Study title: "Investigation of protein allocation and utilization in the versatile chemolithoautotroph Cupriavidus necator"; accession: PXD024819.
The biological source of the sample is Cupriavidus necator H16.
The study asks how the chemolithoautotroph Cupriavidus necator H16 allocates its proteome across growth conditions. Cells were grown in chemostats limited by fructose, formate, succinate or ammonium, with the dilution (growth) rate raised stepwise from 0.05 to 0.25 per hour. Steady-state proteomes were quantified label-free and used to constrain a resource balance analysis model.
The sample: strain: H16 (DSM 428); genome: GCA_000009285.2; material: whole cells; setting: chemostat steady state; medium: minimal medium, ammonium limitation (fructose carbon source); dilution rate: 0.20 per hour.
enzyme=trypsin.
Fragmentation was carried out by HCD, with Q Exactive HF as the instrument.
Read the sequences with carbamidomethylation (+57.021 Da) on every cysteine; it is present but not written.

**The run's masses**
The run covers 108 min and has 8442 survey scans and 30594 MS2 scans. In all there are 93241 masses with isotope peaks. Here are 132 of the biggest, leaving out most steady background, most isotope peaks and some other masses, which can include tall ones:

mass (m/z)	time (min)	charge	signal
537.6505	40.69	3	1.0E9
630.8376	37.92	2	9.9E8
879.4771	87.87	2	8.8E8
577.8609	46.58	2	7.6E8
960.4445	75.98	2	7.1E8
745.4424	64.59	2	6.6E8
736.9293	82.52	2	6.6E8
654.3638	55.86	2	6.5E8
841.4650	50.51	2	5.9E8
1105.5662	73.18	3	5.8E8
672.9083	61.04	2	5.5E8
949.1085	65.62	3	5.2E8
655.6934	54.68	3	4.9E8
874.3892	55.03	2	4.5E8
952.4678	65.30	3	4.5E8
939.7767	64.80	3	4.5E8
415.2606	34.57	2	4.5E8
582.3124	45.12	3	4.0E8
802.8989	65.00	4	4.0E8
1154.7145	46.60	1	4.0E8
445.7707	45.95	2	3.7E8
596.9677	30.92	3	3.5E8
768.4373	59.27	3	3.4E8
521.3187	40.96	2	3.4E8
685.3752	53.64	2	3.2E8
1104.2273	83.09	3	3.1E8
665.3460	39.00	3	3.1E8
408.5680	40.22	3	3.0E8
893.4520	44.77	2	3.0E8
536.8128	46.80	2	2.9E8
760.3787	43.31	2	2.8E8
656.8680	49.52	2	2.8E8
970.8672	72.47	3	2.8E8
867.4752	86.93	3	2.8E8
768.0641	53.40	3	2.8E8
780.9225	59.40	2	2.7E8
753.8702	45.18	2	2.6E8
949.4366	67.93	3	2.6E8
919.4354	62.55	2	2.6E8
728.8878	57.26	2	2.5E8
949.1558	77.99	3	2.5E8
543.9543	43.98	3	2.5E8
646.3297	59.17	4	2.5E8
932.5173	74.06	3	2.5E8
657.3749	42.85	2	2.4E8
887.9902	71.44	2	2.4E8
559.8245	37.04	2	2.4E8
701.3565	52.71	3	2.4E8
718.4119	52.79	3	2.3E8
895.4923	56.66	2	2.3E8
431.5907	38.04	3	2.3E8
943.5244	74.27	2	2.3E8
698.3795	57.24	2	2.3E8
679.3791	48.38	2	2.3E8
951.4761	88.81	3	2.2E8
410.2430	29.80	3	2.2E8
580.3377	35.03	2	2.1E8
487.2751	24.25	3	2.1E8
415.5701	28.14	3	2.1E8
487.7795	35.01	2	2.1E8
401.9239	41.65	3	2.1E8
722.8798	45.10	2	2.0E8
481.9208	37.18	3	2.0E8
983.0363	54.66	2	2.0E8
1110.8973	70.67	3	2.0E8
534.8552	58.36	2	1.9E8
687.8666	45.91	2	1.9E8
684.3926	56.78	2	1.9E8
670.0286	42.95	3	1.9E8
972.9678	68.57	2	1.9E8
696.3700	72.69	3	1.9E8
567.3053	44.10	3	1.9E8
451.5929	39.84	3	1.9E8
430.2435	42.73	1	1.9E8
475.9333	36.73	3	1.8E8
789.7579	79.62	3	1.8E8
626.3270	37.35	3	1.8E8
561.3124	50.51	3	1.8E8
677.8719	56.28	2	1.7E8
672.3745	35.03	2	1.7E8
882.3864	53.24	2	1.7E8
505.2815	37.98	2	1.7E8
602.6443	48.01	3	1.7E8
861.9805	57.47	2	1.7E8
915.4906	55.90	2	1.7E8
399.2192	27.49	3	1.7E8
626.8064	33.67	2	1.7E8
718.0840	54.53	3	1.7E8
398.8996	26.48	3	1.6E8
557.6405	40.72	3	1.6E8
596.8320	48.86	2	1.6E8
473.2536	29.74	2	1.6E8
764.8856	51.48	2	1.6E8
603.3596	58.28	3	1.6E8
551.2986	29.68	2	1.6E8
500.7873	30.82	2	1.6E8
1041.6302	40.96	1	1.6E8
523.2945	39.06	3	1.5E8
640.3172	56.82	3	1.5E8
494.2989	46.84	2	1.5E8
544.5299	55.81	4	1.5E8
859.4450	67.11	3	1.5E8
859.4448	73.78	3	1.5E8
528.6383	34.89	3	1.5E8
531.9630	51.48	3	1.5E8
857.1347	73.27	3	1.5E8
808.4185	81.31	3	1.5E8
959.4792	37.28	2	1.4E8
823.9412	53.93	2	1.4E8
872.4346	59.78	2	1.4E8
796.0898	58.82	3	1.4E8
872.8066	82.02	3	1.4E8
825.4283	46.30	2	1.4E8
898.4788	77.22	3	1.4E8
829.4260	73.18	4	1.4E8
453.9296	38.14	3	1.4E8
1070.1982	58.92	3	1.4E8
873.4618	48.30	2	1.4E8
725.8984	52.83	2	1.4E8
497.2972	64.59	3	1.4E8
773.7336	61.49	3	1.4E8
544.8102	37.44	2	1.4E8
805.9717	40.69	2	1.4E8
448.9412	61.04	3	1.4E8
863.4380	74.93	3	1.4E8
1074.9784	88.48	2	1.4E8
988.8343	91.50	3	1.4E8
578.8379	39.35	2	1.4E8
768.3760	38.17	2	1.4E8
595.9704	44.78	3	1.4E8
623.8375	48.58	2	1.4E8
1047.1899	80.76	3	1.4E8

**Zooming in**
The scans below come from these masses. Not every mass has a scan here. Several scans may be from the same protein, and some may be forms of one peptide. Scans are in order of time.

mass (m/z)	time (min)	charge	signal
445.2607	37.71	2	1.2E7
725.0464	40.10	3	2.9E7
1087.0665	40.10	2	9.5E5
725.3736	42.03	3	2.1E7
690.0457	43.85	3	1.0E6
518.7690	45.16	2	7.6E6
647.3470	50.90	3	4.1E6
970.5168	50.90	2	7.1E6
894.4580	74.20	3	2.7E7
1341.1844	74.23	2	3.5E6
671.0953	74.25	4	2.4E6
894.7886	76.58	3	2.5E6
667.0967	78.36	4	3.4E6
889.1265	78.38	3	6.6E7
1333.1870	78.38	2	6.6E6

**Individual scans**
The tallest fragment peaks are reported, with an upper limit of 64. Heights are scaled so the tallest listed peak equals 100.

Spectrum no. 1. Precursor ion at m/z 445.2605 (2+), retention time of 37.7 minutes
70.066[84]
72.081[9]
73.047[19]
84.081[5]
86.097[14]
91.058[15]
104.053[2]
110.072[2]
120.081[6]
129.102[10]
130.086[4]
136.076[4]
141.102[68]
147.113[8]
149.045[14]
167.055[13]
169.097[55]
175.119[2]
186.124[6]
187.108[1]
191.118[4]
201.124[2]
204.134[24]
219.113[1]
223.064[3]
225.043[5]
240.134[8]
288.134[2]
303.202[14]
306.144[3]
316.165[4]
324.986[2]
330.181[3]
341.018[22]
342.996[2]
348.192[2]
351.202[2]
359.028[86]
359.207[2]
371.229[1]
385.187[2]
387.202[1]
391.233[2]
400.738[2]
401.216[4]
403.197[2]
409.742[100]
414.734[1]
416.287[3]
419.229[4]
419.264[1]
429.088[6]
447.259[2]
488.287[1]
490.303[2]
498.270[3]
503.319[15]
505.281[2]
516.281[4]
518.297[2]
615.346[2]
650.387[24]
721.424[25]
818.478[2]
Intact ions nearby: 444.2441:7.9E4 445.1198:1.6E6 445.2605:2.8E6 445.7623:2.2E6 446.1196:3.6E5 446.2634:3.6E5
Interpretation: APAFSLVGK
Match confidence: 99%
Protein: Thiol peroxidase (tpx, Q0K6X1)
Assignments:
70.066[84] <Imm-P>
72.081[9] <Imm-V>
73.047[19] <unknown>
84.081[5] <Imm-K-NH3>
86.097[14] <Imm-L/I>
91.058[15] <unknown>
104.053[2] <unknown>
110.072[2] <unknown>
120.081[6] <Imm-F>
129.102[10] <y1-H2O>
130.086[4] <y1-NH3>
136.076[4] <unknown>
141.102[68] <a2>
147.113[8] <y1>
149.045[14] <unknown>
167.055[13] <unknown>
169.097[55] <b2>
175.119[2] <unknown>
186.124[6] <y2-H2O>
187.108[1] <y2-NH3>
191.118[4] <int AF-CO>
201.124[2] <int SL>
204.134[24] <y2>
219.113[1] <int AF>
223.064[3] <unknown>
225.043[5] <unknown>
240.134[8] <b3>
288.134[2] <int AFS-H2O>
303.202[14] <y3>
306.144[3] <int AFS>
316.165[4] <int PAF>
324.986[2] <unknown>
330.181[3] <int FSL-H2O>
341.018[22] <unknown>
342.996[2] <unknown>
348.192[2] <int FSL>
351.202[2] <unknown>
359.028[86] <unknown>
359.207[2] <a4>
371.229[1] <unknown>
385.187[2] <unknown>
387.202[1] <b4>
391.233[2] <unknown>
400.738[2] <y8-H2O++>
401.216[4] <unknown>
403.197[2] <int PAFS>
409.742[100] <y8++>
414.734[1] <unknown>
416.287[3] <y4>
419.229[4] <int AFSL>
419.264[1] <unknown>
429.088[6] <unknown>
447.259[2] <int FSLV>
488.287[1] <unknown>
490.303[2] <unknown>
498.270[3] <unknown>
503.319[15] <y5>
505.281[2] <unknown>
516.281[4] <int PAFSL>
518.297[2] <unknown>
615.346[2] <int PAFSLV>
650.387[24] <y6>
721.424[25] <y7>
818.478[2] <y8>

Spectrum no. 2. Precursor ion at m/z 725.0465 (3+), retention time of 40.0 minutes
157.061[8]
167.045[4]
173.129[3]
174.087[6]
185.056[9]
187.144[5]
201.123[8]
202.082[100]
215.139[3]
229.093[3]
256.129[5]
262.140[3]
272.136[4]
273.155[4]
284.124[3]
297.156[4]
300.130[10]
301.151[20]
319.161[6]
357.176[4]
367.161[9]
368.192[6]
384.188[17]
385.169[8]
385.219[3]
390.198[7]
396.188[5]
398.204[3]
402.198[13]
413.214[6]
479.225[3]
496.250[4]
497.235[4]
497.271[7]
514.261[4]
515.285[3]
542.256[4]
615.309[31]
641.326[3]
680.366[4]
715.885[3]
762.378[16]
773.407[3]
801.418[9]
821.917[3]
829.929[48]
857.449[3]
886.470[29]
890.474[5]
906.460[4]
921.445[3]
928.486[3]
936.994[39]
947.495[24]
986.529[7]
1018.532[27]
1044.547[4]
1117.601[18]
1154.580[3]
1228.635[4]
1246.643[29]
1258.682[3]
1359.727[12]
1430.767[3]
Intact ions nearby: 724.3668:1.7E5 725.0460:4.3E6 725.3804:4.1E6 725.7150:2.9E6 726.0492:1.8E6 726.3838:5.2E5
Interpretation: SNVTLGGNAIEVAGKFPQAGDK
Match confidence: 99%
Protein: Thiol peroxidase (tpx, Q0K6X1)
Assignments:
157.061[8] <unknown>
167.045[4] <unknown>
173.129[3] <int VT-CO>
174.087[6] <a2>
185.056[9] <b2-NH3>
187.144[5] <int TL-CO>
201.123[8] <int VT>
202.082[100] <b2>
215.139[3] <int TL>
229.093[3] <int GGN>
256.129[5] <unknown>
262.140[3] <y2>
272.136[4] <unknown>
273.155[4] <a3>
284.124[3] <b3-NH3>
297.156[4] <int PQA>
300.130[10] <int GGNA>
301.151[20] <b3>
319.161[6] <y3>
357.176[4] <int EVAG>
367.161[9] <unknown>
368.192[6] <unknown>
384.188[17] <b4-H2O>
385.169[8] <b4-NH3>
385.219[3] <unknown>
390.198[7] <y4>
396.188[5] <unknown>
398.204[3] <unknown>
402.198[13] <b4>
413.214[6] <unknown>
479.225[3] <unknown>
496.250[4] <unknown>
497.235[4] <unknown>
497.271[7] <b5-H2O>
514.261[4] <unknown>
515.285[3] <b5>
542.256[4] <unknown>
615.309[31] <y6>
641.326[3] <unknown>
680.366[4] <y13++>
715.885[3] <y14++>
762.378[16] <y7>
773.407[3] <unknown>
801.418[9] <y16++>
821.917[3] <unknown>
829.929[48] <y17++>
857.449[3] <unknown>
886.470[29] <y18++>
890.474[5] <y8>
906.460[4] <unknown>
921.445[3] <unknown>
928.486[3] <y19-NH3++>
936.994[39] <y19++>
947.495[24] <y9>
986.529[7] <y20++>
1018.532[27] <y10>
1044.547[4] <unknown>
1117.601[18] <y11>
1154.580[3] <unknown>
1228.635[4] <y12-H2O>
1246.643[29] <y12>
1258.682[3] <unknown>
1359.727[12] <y13>
1430.767[3] <y14>

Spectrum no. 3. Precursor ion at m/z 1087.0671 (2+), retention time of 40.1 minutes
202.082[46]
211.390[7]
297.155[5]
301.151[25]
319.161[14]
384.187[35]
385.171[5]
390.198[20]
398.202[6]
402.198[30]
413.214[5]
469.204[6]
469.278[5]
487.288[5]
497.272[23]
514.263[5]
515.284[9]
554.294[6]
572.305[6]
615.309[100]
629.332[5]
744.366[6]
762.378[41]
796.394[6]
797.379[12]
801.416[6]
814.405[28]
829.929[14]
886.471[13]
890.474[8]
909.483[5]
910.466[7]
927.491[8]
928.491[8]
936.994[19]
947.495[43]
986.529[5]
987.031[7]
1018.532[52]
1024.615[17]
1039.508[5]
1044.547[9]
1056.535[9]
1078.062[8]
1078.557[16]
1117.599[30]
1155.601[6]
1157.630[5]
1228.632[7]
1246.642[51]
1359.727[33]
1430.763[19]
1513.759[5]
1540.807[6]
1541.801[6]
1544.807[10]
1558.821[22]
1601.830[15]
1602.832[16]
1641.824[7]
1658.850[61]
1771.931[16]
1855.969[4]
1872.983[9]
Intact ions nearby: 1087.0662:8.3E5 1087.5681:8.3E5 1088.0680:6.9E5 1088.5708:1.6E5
Same neutral mass as scan 2, at another charge and at about the same time. Shared peaks include that scan's y12, y13, y14, y16++, y17++, y18++, y19++ and y20++.
Interpretation: SNVTLGGNAIEVAGKFPQAGDK
Match confidence: 99%
Protein: Thiol peroxidase (tpx, Q0K6X1)
Assignments:
202.082[46] <b2>
211.390[7] <unknown>
297.155[5] <int PQA>
301.151[25] <b3>
319.161[14] <y3>
384.187[35] <b4-H2O>
385.171[5] <b4-NH3>
390.198[20] <y4>
398.202[6] <unknown>
402.198[30] <b4>
413.214[5] <unknown>
469.204[6] <int PQAGD>
469.278[5] <unknown>
487.288[5] <a5>
497.272[23] <b5-H2O>
514.263[5] <unknown>
515.284[9] <b5>
554.294[6] <b6-H2O>
572.305[6] <b6>
615.309[100] <y6>
629.332[5] <b7>
744.366[6] <y7-H2O>
762.378[41] <y7>
796.394[6] <b9-H2O>
797.379[12] <b9-NH3>
801.416[6] <y16++>
814.405[28] <b9>
829.929[14] <y17++>
886.471[13] <y18++>
890.474[8] <y8>
909.483[5] <b10-H2O>
910.466[7] <b10-NH3>
927.491[8] <b10>
928.491[8] <b10 isotope>
936.994[19] <y19++>
947.495[43] <y9>
986.529[5] <y20++>
987.031[7] <y20++ isotope>
1018.532[52] <y10>
1024.615[17] <unknown>
1039.508[5] <b11-NH3>
1044.547[9] <unknown>
1056.535[9] <b11>
1078.062[8] <precursor-H2O++>
1078.557[16] <precursor-NH3++>
1117.599[30] <y11>
1155.601[6] <b12>
1157.630[5] <unknown>
1228.632[7] <y12-H2O>
1246.642[51] <y12>
1359.727[33] <y13>
1430.763[19] <y14>
1513.759[5] <unknown>
1540.807[6] <b16-H2O>
1541.801[6] <b16-NH3>
1544.807[10] <y15>
1558.821[22] <b16>
1601.830[15] <y16>
1602.832[16] <y16 isotope>
1641.824[7] <y17-NH3>
1658.850[61] <y17>
1771.931[16] <y18>
1855.969[4] <y19-NH3>
1872.983[9] <y19>

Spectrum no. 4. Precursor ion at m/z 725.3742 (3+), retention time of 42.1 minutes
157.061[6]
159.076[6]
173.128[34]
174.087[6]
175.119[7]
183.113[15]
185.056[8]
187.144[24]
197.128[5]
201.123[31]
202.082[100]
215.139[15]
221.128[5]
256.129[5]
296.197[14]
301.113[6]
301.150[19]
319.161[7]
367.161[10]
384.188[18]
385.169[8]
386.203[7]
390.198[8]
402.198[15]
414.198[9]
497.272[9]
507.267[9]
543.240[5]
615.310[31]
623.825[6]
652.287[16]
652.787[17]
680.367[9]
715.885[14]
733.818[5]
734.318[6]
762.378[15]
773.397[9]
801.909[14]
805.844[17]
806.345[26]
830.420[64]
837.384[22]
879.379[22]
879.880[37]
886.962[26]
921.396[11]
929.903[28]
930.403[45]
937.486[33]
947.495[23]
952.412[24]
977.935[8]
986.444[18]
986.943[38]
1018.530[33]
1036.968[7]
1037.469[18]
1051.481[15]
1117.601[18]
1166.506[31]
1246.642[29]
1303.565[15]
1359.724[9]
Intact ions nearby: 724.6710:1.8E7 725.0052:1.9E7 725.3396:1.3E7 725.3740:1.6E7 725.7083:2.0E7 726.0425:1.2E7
Compared with scan 3, this peptide measures about 0.98 Da heavier. The peaks in common include scan 3's y4, y6, y7, y9, y10, y11, y12 and y13. Shifted by that mass, divided by the ion's charge: that scan's y16++ to 801.909, y17++ to 830.420, y18++ to 886.962, y19++ to 937.486.
Interpretation: SNVTLGGN(+0.98)AIEVAGKFPQAGDK
Match confidence: 98%
Protein: Thiol peroxidase (tpx, Q0K6X1)
Assignments:
157.061[6] <unknown>
159.076[6] <unknown>
173.128[34] <int VT-CO>
174.087[6] <a2>
175.119[7] <unknown>
183.113[15] <int VT-H2O>
185.056[8] <b2-NH3>
187.144[24] <int TL-CO>
197.128[5] <int TL-H2O>
201.123[31] <int VT>
202.082[100] <b2>
215.139[15] <int TL>
221.128[5] <unknown>
256.129[5] <unknown>
296.197[14] <unknown>
301.113[6] <int GGN(+0.98)A>
301.150[19] <b3>
319.161[7] <y3>
367.161[10] <unknown>
384.188[18] <b4-H2O>
385.169[8] <b4-NH3>
386.203[7] <unknown>
390.198[8] <y4>
402.198[15] <b4>
414.198[9] <unknown>
497.272[9] <b5-H2O>
507.267[9] <unknown>
543.240[5] <unknown>
615.310[31] <y6>
623.825[6] <y12++>
652.287[16] <unknown>
652.787[17] <unknown>
680.367[9] <y13++>
715.885[14] <y14++>
733.818[5] <unknown>
734.318[6] <unknown>
762.378[15] <y7>
773.397[9] <y15++>
801.909[14] <y16++>
805.844[17] <unknown>
806.345[26] <unknown>
830.420[64] <y17++>
837.384[22] <unknown>
879.379[22] <unknown>
879.880[37] <unknown>
886.962[26] <y18++>
921.396[11] <unknown>
929.903[28] <unknown>
930.403[45] <unknown>
937.486[33] <y19++>
947.495[23] <y9>
952.412[24] <unknown>
977.935[8] <unknown>
986.444[18] <unknown>
986.943[38] <unknown>
1018.530[33] <y10>
1036.968[7] <unknown>
1037.469[18] <unknown>
1051.481[15] <unknown>
1117.601[18] <y11>
1166.506[31] <unknown>
1246.642[29] <y12>
1303.565[15] <unknown>
1359.724[9] <y13>

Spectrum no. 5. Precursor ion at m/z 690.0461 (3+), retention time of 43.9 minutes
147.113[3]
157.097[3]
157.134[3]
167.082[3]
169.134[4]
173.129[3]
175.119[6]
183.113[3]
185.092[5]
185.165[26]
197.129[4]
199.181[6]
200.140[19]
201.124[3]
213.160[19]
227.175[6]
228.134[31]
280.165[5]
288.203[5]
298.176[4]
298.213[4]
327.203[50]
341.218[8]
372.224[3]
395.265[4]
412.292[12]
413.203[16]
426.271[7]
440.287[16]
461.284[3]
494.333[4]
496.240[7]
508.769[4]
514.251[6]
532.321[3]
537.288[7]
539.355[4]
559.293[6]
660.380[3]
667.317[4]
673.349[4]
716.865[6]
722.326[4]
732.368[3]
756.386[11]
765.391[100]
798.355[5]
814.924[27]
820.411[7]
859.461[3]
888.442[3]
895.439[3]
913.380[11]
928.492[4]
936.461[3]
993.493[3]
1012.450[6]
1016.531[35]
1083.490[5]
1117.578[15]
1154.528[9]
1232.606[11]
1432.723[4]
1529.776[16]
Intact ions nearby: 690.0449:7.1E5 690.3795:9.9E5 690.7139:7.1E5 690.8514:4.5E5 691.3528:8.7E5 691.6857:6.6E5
Interpretation: VLNIVPSLDTPVCQASARK
Match confidence: 99%
Protein: Thiol peroxidase (tpx, Q0K6X1)
Assignments:
147.113[3] <y1>
157.097[3] <int PS-CO>
157.134[3] <unknown>
167.082[3] <int PS-H2O>
169.134[4] <int VP-CO>
173.129[3] <int SL-CO>
175.119[6] <unknown>
183.113[3] <int SL-H2O>
185.092[5] <int PS>
185.165[26] <a2>
197.129[4] <int VP>
199.181[6] <unknown>
200.140[19] <int LN-CO>
201.124[3] <int SL>
213.160[19] <b2>
227.175[6] <unknown>
228.134[31] <int LN>
280.165[5] <int PSL-H2O>
288.203[5] <unknown>
298.176[4] <int PSL>
298.213[4] <unknown>
327.203[50] <b3>
341.218[8] <int LNI>
372.224[3] <unknown>
395.265[4] <unknown>
412.292[12] <a4>
413.203[16] <int PSLD>
426.271[7] <unknown>
440.287[16] <b4>
461.284[3] <y4>
494.333[4] <unknown>
496.240[7] <unknown>
508.769[4] <y9++>
514.251[6] <int PSLDT>
532.321[3] <y5>
537.288[7] <unknown>
539.355[4] <b5>
559.293[6] <y10++>
660.380[3] <y6>
667.317[4] <unknown>
673.349[4] <y12++>
716.865[6] <y13++>
722.326[4] <unknown>
732.368[3] <unknown>
756.386[11] <y14-H2O++>
765.391[100] <y14++>
798.355[5] <unknown>
814.924[27] <y15++>
820.411[7] <y7>
859.461[3] <unknown>
888.442[3] <unknown>
895.439[3] <unknown>
913.380[11] <unknown>
928.492[4] <y17++>
936.461[3] <unknown>
993.493[3] <unknown>
1012.450[6] <unknown>
1016.531[35] <y9>
1083.490[5] <unknown>
1117.578[15] <y10>
1154.528[9] <unknown>
1232.606[11] <y11>
1432.723[4] <y13>
1529.776[16] <y14>

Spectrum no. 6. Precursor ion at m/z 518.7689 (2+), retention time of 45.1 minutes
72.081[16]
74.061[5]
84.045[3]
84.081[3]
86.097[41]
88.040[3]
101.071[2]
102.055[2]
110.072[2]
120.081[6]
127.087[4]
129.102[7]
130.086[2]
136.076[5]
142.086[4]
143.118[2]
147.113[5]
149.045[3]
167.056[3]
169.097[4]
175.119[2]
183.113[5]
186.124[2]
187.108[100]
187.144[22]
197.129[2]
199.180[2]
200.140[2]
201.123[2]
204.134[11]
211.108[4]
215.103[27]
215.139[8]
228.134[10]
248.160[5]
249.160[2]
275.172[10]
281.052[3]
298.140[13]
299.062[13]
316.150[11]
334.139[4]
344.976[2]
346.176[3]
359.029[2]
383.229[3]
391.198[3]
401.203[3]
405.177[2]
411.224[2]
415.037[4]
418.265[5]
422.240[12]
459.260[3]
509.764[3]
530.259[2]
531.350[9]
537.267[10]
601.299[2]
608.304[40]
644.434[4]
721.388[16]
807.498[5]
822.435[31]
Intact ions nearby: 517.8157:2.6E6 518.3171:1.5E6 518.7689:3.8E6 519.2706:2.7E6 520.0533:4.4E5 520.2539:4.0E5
Interpretation: DVTLADFAGK
Match confidence: 99%
Protein: Thiol peroxidase (tpx, Q0K6X1)
Assignments:
72.081[16] <Imm-V>
74.061[5] <Imm-T>
84.045[3] <unknown>
84.081[3] <Imm-K-NH3>
86.097[41] <Imm-L/I>
88.040[3] <a1>
101.071[2] <unknown>
102.055[2] <unknown>
110.072[2] <unknown>
120.081[6] <Imm-F>
127.087[4] <unknown>
129.102[7] <y1-H2O>
130.086[2] <y1-NH3>
136.076[5] <unknown>
142.086[4] <unknown>
143.118[2] <unknown>
147.113[5] <y1>
149.045[3] <unknown>
167.056[3] <unknown>
169.097[4] <unknown>
175.119[2] <unknown>
183.113[5] <int VT-H2O>
186.124[2] <y2-H2O>
187.108[100] <a2>
187.144[22] <int TL-CO>
197.129[2] <int TL-H2O>
199.180[2] <unknown>
200.140[2] <unknown>
201.123[2] <int VT>
204.134[11] <y2>
211.108[4] <unknown>
215.103[27] <b2>
215.139[8] <int TL>
228.134[10] <unknown>
248.160[5] <unknown>
249.160[2] <unknown>
275.172[10] <y3>
281.052[3] <unknown>
298.140[13] <b3-H2O>
299.062[13] <unknown>
316.150[11] <b3>
334.139[4] <int ADF>
344.976[2] <unknown>
346.176[3] <unknown>
359.029[2] <unknown>
383.229[3] <unknown>
391.198[3] <unknown>
401.203[3] <int TLAD>
405.177[2] <int ADFA>
411.224[2] <b4-H2O>
415.037[4] <unknown>
418.265[5] <unknown>
422.240[12] <y4>
459.260[3] <unknown>
509.764[3] <precursor-H2O++>
530.259[2] <unknown>
531.350[9] <unknown>
537.267[10] <y5>
601.299[2] <unknown>
608.304[40] <y6>
644.434[4] <unknown>
721.388[16] <y7>
807.498[5] <unknown>
822.435[31] <y8>
Likely co-fragmented peptide: LNYILGITK/2 at m/z 517.82, with b2 228.134, y2 248.160, b3 391.198, y4 418.265, y5 531.350, y6 644.434, y7 807.498

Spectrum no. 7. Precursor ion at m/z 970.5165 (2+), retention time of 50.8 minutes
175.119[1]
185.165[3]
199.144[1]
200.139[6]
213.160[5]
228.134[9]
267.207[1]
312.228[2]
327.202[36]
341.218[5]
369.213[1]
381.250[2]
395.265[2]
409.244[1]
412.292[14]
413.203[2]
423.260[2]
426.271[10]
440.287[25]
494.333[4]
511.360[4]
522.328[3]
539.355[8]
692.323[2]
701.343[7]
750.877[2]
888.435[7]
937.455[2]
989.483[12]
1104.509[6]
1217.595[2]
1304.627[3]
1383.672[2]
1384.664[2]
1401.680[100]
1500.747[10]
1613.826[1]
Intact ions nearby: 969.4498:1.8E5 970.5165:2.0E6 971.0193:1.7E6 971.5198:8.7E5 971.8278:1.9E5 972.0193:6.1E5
Against scan 5, this peptide measures about 128.10 Da lighter. Shared peaks include that scan's b2, b3, b4 and b5. Moved by the same mass: that scan's y9 to 888.435 (y8 here), y10 to 989.483 (y9 here), y11 to 1104.509 (y10 here), y13 to 1304.627 (y12 here), y14 to 1401.680 (y13 here).
Interpretation: VLNIVPSLDTPVCQASAR
Match confidence: 99%
Protein: Thiol peroxidase (tpx, Q0K6X1)
Assignments:
175.119[1] <y1>
185.165[3] <a2>
199.144[1] <unknown>
200.139[6] <int LN-CO>
213.160[5] <b2>
228.134[9] <int LN>
267.207[1] <unknown>
312.228[2] <unknown>
327.202[36] <b3>
341.218[5] <int LNI>
369.213[1] <unknown>
381.250[2] <unknown>
395.265[2] <unknown>
409.244[1] <unknown>
412.292[14] <a4>
413.203[2] <int PSLD>
423.260[2] <b4-NH3>
426.271[10] <unknown>
440.287[25] <b4>
494.333[4] <unknown>
511.360[4] <a5>
522.328[3] <b5-NH3>
539.355[8] <b5>
692.323[2] <unknown>
701.343[7] <y13++>
750.877[2] <y14++>
888.435[7] <y8>
937.455[2] <unknown>
989.483[12] <y9>
1104.509[6] <y10>
1217.595[2] <y11>
1304.627[3] <y12>
1383.672[2] <y13-H2O>
1384.664[2] <y13-NH3>
1401.680[100] <y13>
1500.747[10] <y14>
1613.826[1] <y15>

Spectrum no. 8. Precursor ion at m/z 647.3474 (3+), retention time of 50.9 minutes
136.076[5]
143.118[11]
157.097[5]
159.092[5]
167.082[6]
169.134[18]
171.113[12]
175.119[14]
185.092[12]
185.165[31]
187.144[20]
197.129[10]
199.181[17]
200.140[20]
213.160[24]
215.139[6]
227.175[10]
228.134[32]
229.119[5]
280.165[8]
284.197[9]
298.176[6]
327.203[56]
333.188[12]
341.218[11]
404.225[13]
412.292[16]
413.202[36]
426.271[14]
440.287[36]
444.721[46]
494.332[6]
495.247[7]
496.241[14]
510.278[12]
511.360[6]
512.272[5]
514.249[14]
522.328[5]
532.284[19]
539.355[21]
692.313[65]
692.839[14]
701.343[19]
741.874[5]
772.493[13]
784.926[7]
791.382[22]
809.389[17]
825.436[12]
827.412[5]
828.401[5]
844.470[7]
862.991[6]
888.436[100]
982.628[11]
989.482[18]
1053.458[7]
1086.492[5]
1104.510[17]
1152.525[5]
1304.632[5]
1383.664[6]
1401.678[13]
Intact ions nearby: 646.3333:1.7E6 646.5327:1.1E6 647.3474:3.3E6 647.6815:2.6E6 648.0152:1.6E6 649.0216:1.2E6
The same neutral mass as scan 7, in a different charge state and at about the same time. Shared peaks include scan 7's b5, y1, y8, y9, y10, y12, y13 and y13++.
Interpretation: VLNIVPSLDTPVCQASAR
Match confidence: 99%
Protein: Thiol peroxidase (tpx, Q0K6X1)
Assignments:
136.076[5] <unknown>
143.118[11] <unknown>
157.097[5] <int PS-CO>
159.092[5] <unknown>
167.082[6] <int PS-H2O>
169.134[18] <int VP-CO>
171.113[12] <unknown>
175.119[14] <y1>
185.092[12] <int PS>
185.165[31] <a2>
187.144[20] <unknown>
197.129[10] <int VP>
199.181[17] <unknown>
200.140[20] <int LN-CO>
213.160[24] <b2>
215.139[6] <unknown>
227.175[10] <unknown>
228.134[32] <int LN>
229.119[5] <int LD>
280.165[8] <int PSL-H2O>
284.197[9] <unknown>
298.176[6] <int PSL>
327.203[56] <b3>
333.188[12] <y3>
341.218[11] <int LNI>
404.225[13] <y4>
412.292[16] <a4>
413.202[36] <int PSLD>
426.271[14] <unknown>
440.287[36] <b4>
444.721[46] <y8++>
494.332[6] <unknown>
495.247[7] <y9++>
496.241[14] <unknown>
510.278[12] <unknown>
511.360[6] <a5>
512.272[5] <unknown>
514.249[14] <int PSLDT>
522.328[5] <b5-NH3>
532.284[19] <y5>
539.355[21] <b5>
692.313[65] <y6>
692.839[14] <unknown>
701.343[19] <y13++>
741.874[5] <y14-H2O++>
772.493[13] <unknown>
784.926[7] <unknown>
791.382[22] <y7>
809.389[17] <unknown>
825.436[12] <unknown>
827.412[5] <unknown>
828.401[5] <unknown>
844.470[7] <unknown>
862.991[6] <unknown>
888.436[100] <y8>
982.628[11] <unknown>
989.482[18] <y9>
1053.458[7] <unknown>
1086.492[5] <y10-H2O>
1104.510[17] <y10>
1152.525[5] <unknown>
1304.632[5] <y12>
1383.664[6] <y13-H2O>
1401.678[13] <y13>

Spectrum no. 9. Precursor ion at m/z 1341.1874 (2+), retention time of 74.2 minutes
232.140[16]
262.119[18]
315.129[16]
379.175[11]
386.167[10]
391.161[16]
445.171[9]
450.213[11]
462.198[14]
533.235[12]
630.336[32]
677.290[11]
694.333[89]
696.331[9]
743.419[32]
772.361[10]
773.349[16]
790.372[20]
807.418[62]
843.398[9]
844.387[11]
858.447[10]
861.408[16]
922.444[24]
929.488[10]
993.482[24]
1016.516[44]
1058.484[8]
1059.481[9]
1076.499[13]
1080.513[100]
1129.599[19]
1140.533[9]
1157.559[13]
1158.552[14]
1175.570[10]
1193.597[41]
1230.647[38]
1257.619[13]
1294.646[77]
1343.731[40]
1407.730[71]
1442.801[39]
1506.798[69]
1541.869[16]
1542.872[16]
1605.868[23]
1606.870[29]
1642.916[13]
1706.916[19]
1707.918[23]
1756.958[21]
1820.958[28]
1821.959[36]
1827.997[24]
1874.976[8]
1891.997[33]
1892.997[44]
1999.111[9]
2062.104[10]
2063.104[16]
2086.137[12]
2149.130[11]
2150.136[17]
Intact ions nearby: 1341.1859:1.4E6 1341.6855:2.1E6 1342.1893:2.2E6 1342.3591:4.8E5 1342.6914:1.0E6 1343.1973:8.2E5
Interpretation: FNEAASGLANTVVLTISADLPFAM(+15.99)GR
Match confidence: 99%
Protein: Thiol peroxidase (tpx, Q0K6X1)
Assignments:
232.140[16] <y2>
262.119[18] <b2>
315.129[16] <int NEA>
379.175[11] <y3>
386.167[10] <int NEAA>
391.161[16] <b3>
445.171[9] <b4-NH3>
450.213[11] <y4>
462.198[14] <b4>
533.235[12] <b5>
630.336[32] <y6-CH4SO>
677.290[11] <b7>
694.333[89] <y6>
696.331[9] <unknown>
743.419[32] <y7-CH4SO>
772.361[10] <b8-H2O>
773.349[16] <b8-NH3>
790.372[20] <b8>
807.418[62] <y7>
843.398[9] <b9-H2O>
844.387[11] <b9-NH3>
858.447[10] <y8-CH4SO>
861.408[16] <b9>
922.444[24] <y8>
929.488[10] <y9-CH4SO>
993.482[24] <y9>
1016.516[44] <y10-CH4SO>
1058.484[8] <b11-H2O>
1059.481[9] <b11-NH3>
1076.499[13] <b11>
1080.513[100] <y10>
1129.599[19] <y11-CH4SO>
1140.533[9] <unknown>
1157.559[13] <b12-H2O>
1158.552[14] <b12-NH3>
1175.570[10] <b12>
1193.597[41] <y11>
1230.647[38] <y12-CH4SO>
1257.619[13] <b13-NH3>
1294.646[77] <y12>
1343.731[40] <y13-CH4SO>
1407.730[71] <y13>
1442.801[39] <y14-CH4SO>
1506.798[69] <y14>
1541.869[16] <y15-CH4SO>
1542.872[16] <y15-CH4SO isotope>
1605.868[23] <y15>
1606.870[29] <y15 isotope>
1642.916[13] <y16-CH4SO>
1706.916[19] <y16>
1707.918[23] <y16 isotope>
1756.958[21] <y17-CH4SO>
1820.958[28] <y17>
1821.959[36] <y17 isotope>
1827.997[24] <y18-CH4SO>
1874.976[8] <unknown>
1891.997[33] <y18>
1892.997[44] <y18 isotope>
1999.111[9] <unknown>
2062.104[10] <y20>
2063.104[16] <y20 isotope>
2086.137[12] <unknown>
2149.130[11] <y21>
2150.136[17] <y21 isotope>

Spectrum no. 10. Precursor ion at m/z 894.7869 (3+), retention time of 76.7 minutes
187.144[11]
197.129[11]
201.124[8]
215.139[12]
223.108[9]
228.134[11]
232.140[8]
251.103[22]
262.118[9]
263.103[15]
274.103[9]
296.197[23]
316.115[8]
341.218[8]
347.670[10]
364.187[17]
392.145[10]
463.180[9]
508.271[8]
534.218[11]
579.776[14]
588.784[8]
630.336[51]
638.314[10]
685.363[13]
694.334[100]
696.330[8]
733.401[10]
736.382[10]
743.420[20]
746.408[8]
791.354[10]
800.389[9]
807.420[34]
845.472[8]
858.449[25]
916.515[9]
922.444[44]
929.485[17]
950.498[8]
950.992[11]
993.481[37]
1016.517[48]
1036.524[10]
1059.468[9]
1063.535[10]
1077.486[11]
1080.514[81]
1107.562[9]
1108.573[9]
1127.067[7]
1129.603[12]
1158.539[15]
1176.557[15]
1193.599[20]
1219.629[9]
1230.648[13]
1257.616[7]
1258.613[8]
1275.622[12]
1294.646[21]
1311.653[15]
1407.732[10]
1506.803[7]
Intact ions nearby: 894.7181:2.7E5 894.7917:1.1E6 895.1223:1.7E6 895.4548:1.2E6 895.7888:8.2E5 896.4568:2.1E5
Against scan 9, this peptide measures about 0.98 Da heavier. Recurring here: scan 9's y7, y8, y9, y10, y11, y12, y13 and y14. Moved by the same mass: scan 9's b2 to 263.103, b3 to 392.145, b4 to 463.180, b5 to 534.218, b8 to 791.354.
Interpretation: FN(+0.98)EAASGLANTVVLTISADLPFAM(+15.99)GR
Match confidence: 95%
Protein: Thiol peroxidase (tpx, Q0K6X1)
Assignments:
187.144[11] <int LT-CO>
197.129[11] <int LT-H2O>
201.124[8] <int TV>
215.139[12] <int LT>
223.108[9] <unknown>
228.134[11] <unknown>
232.140[8] <y2>
251.103[22] <unknown>
262.118[9] <unknown>
263.103[15] <b2>
274.103[9] <int SAD>
296.197[23] <unknown>
316.115[8] <int N(+0.98)EA>
341.218[8] <unknown>
347.670[10] <y6++>
364.187[17] <unknown>
392.145[10] <b3>
463.180[9] <b4>
508.271[8] <unknown>
534.218[11] <b5>
579.776[14] <unknown>
588.784[8] <y11-NH3++>
630.336[51] <y6-CH4SO>
638.314[10] <unknown>
685.363[13] <unknown>
694.334[100] <y6>
696.330[8] <unknown>
733.401[10] <unknown>
736.382[10] <unknown>
743.420[20] <y7-CH4SO>
746.408[8] <unknown>
791.354[10] <b8>
800.389[9] <unknown>
807.420[34] <y7>
845.472[8] <unknown>
858.449[25] <y8-CH4SO>
916.515[9] <unknown>
922.444[44] <y8>
929.485[17] <y9-CH4SO>
950.498[8] <unknown>
950.992[11] <unknown>
993.481[37] <y9>
1016.517[48] <y10-CH4SO>
1036.524[10] <unknown>
1059.468[9] <b11-H2O>
1063.535[10] <unknown>
1077.486[11] <b11>
1080.514[81] <y10>
1107.562[9] <unknown>
1108.573[9] <unknown>
1127.067[7] <unknown>
1129.603[12] <y11-CH4SO>
1158.539[15] <b12-H2O>
1176.557[15] <b12>
1193.599[20] <y11>
1219.629[9] <unknown>
1230.648[13] <y12-CH4SO>
1257.616[7] <b13-H2O>
1258.613[8] <b13-H2O isotope>
1275.622[12] <b13>
1294.646[21] <y12>
1311.653[15] <unknown>
1407.732[10] <y13>
1506.803[7] <y14>

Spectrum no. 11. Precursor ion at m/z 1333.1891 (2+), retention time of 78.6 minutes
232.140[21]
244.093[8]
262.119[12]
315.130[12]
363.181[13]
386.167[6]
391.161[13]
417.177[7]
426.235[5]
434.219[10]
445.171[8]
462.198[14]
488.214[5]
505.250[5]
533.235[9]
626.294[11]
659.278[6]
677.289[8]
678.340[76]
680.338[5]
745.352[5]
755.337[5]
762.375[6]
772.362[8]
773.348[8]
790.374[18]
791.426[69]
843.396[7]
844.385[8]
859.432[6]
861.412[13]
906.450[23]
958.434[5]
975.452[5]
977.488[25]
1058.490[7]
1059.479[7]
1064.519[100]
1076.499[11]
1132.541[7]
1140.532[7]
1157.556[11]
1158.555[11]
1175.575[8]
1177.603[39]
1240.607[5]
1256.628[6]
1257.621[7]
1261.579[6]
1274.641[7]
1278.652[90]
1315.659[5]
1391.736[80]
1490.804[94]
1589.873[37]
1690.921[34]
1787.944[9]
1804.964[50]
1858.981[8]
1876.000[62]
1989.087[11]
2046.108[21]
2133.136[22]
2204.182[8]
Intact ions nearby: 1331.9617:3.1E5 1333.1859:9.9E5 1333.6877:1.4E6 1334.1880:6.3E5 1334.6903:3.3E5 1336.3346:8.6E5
Compared with scan 9, the neutral mass is about 16.00 Da lighter. Shared peaks include that scan's b4, b5, b7, b8, b9, b11, b12 and y2. Shifted by that mass: that scan's y3 to 363.181, y4 to 434.219, y6 to 678.340, y7 to 791.426, y8 to 906.450.
Interpretation: FNEAASGLANTVVLTISADLPFAMGR
Match confidence: 99%
Protein: Thiol peroxidase (tpx, Q0K6X1)
Assignments:
232.140[21] <y2>
244.093[8] <int NE>
262.119[12] <b2>
315.130[12] <int NEA>
363.181[13] <y3>
386.167[6] <int NEAA>
391.161[13] <b3>
417.177[7] <unknown>
426.235[5] <unknown>
434.219[10] <y4>
445.171[8] <b4-NH3>
462.198[14] <b4>
488.214[5] <unknown>
505.250[5] <unknown>
533.235[9] <b5>
626.294[11] <unknown>
659.278[6] <b7-H2O>
677.289[8] <b7>
678.340[76] <y6>
680.338[5] <unknown>
745.352[5] <unknown>
755.337[5] <unknown>
762.375[6] <a8>
772.362[8] <b8-H2O>
773.348[8] <b8-NH3>
790.374[18] <b8>
791.426[69] <y7>
843.396[7] <b9-H2O>
844.385[8] <b9-NH3>
859.432[6] <unknown>
861.412[13] <b9>
906.450[23] <y8>
958.434[5] <b10-NH3>
975.452[5] <b10>
977.488[25] <y9>
1058.490[7] <b11-H2O>
1059.479[7] <b11-NH3>
1064.519[100] <y10>
1076.499[11] <b11>
1132.541[7] <unknown>
1140.532[7] <unknown>
1157.556[11] <b12-H2O>
1158.555[11] <b12-H2O isotope>
1175.575[8] <b12>
1177.603[39] <y11>
1240.607[5] <unknown>
1256.628[6] <b13-H2O>
1257.621[7] <b13-NH3>
1261.579[6] <unknown>
1274.641[7] <b13>
1278.652[90] <y12>
1315.659[5] <unknown>
1391.736[80] <y13>
1490.804[94] <y14>
1589.873[37] <y15>
1690.921[34] <y16>
1787.944[9] <y17-NH3>
1804.964[50] <y17>
1858.981[8] <y18-NH3>
1876.000[62] <y18>
1989.087[11] <y19>
2046.108[21] <y20>
2133.136[22] <y21>
2204.182[8] <y22>

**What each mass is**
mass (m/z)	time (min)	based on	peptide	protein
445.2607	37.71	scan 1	APAFSLVGK	tpx
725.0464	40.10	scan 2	SNVTLGGNAIEVAGKFPQAGDK	tpx
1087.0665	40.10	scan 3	SNVTLGGNAIEVAGKFPQAGDK	tpx
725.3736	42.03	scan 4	SNVTLGGN(+0.98)AIEVAGKFPQAGDK	tpx
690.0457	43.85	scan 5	VLNIVPSLDTPVCQASARK	tpx
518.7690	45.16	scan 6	DVTLADFAGK	tpx
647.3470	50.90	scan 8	VLNIVPSLDTPVCQASAR	tpx
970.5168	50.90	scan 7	VLNIVPSLDTPVCQASAR	tpx
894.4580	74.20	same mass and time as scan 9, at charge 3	FNEAASGLANTVVLTISADLPFAM(+15.99)GR	tpx
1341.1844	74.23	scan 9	FNEAASGLANTVVLTISADLPFAM(+15.99)GR	tpx
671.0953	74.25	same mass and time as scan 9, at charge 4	FNEAASGLANTVVLTISADLPFAM(+15.99)GR	tpx
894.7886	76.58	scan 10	FN(+0.98)EAASGLANTVVLTISADLPFAM(+15.99)GR	tpx
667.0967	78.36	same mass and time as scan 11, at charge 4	FNEAASGLANTVVLTISADLPFAMGR	tpx
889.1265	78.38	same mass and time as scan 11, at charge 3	FNEAASGLANTVVLTISADLPFAMGR	tpx
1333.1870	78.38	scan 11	FNEAASGLANTVVLTISADLPFAMGR	tpx

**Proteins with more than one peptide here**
- Scans 1, 2, 3, 4, 5, 6, 7, 8, 9, 10 and 11: 6 peptides of Thiol peroxidase (tpx, Q0K6X1). These scans cover residues 2-32, 36-45 and 48-92 of its 166 residues.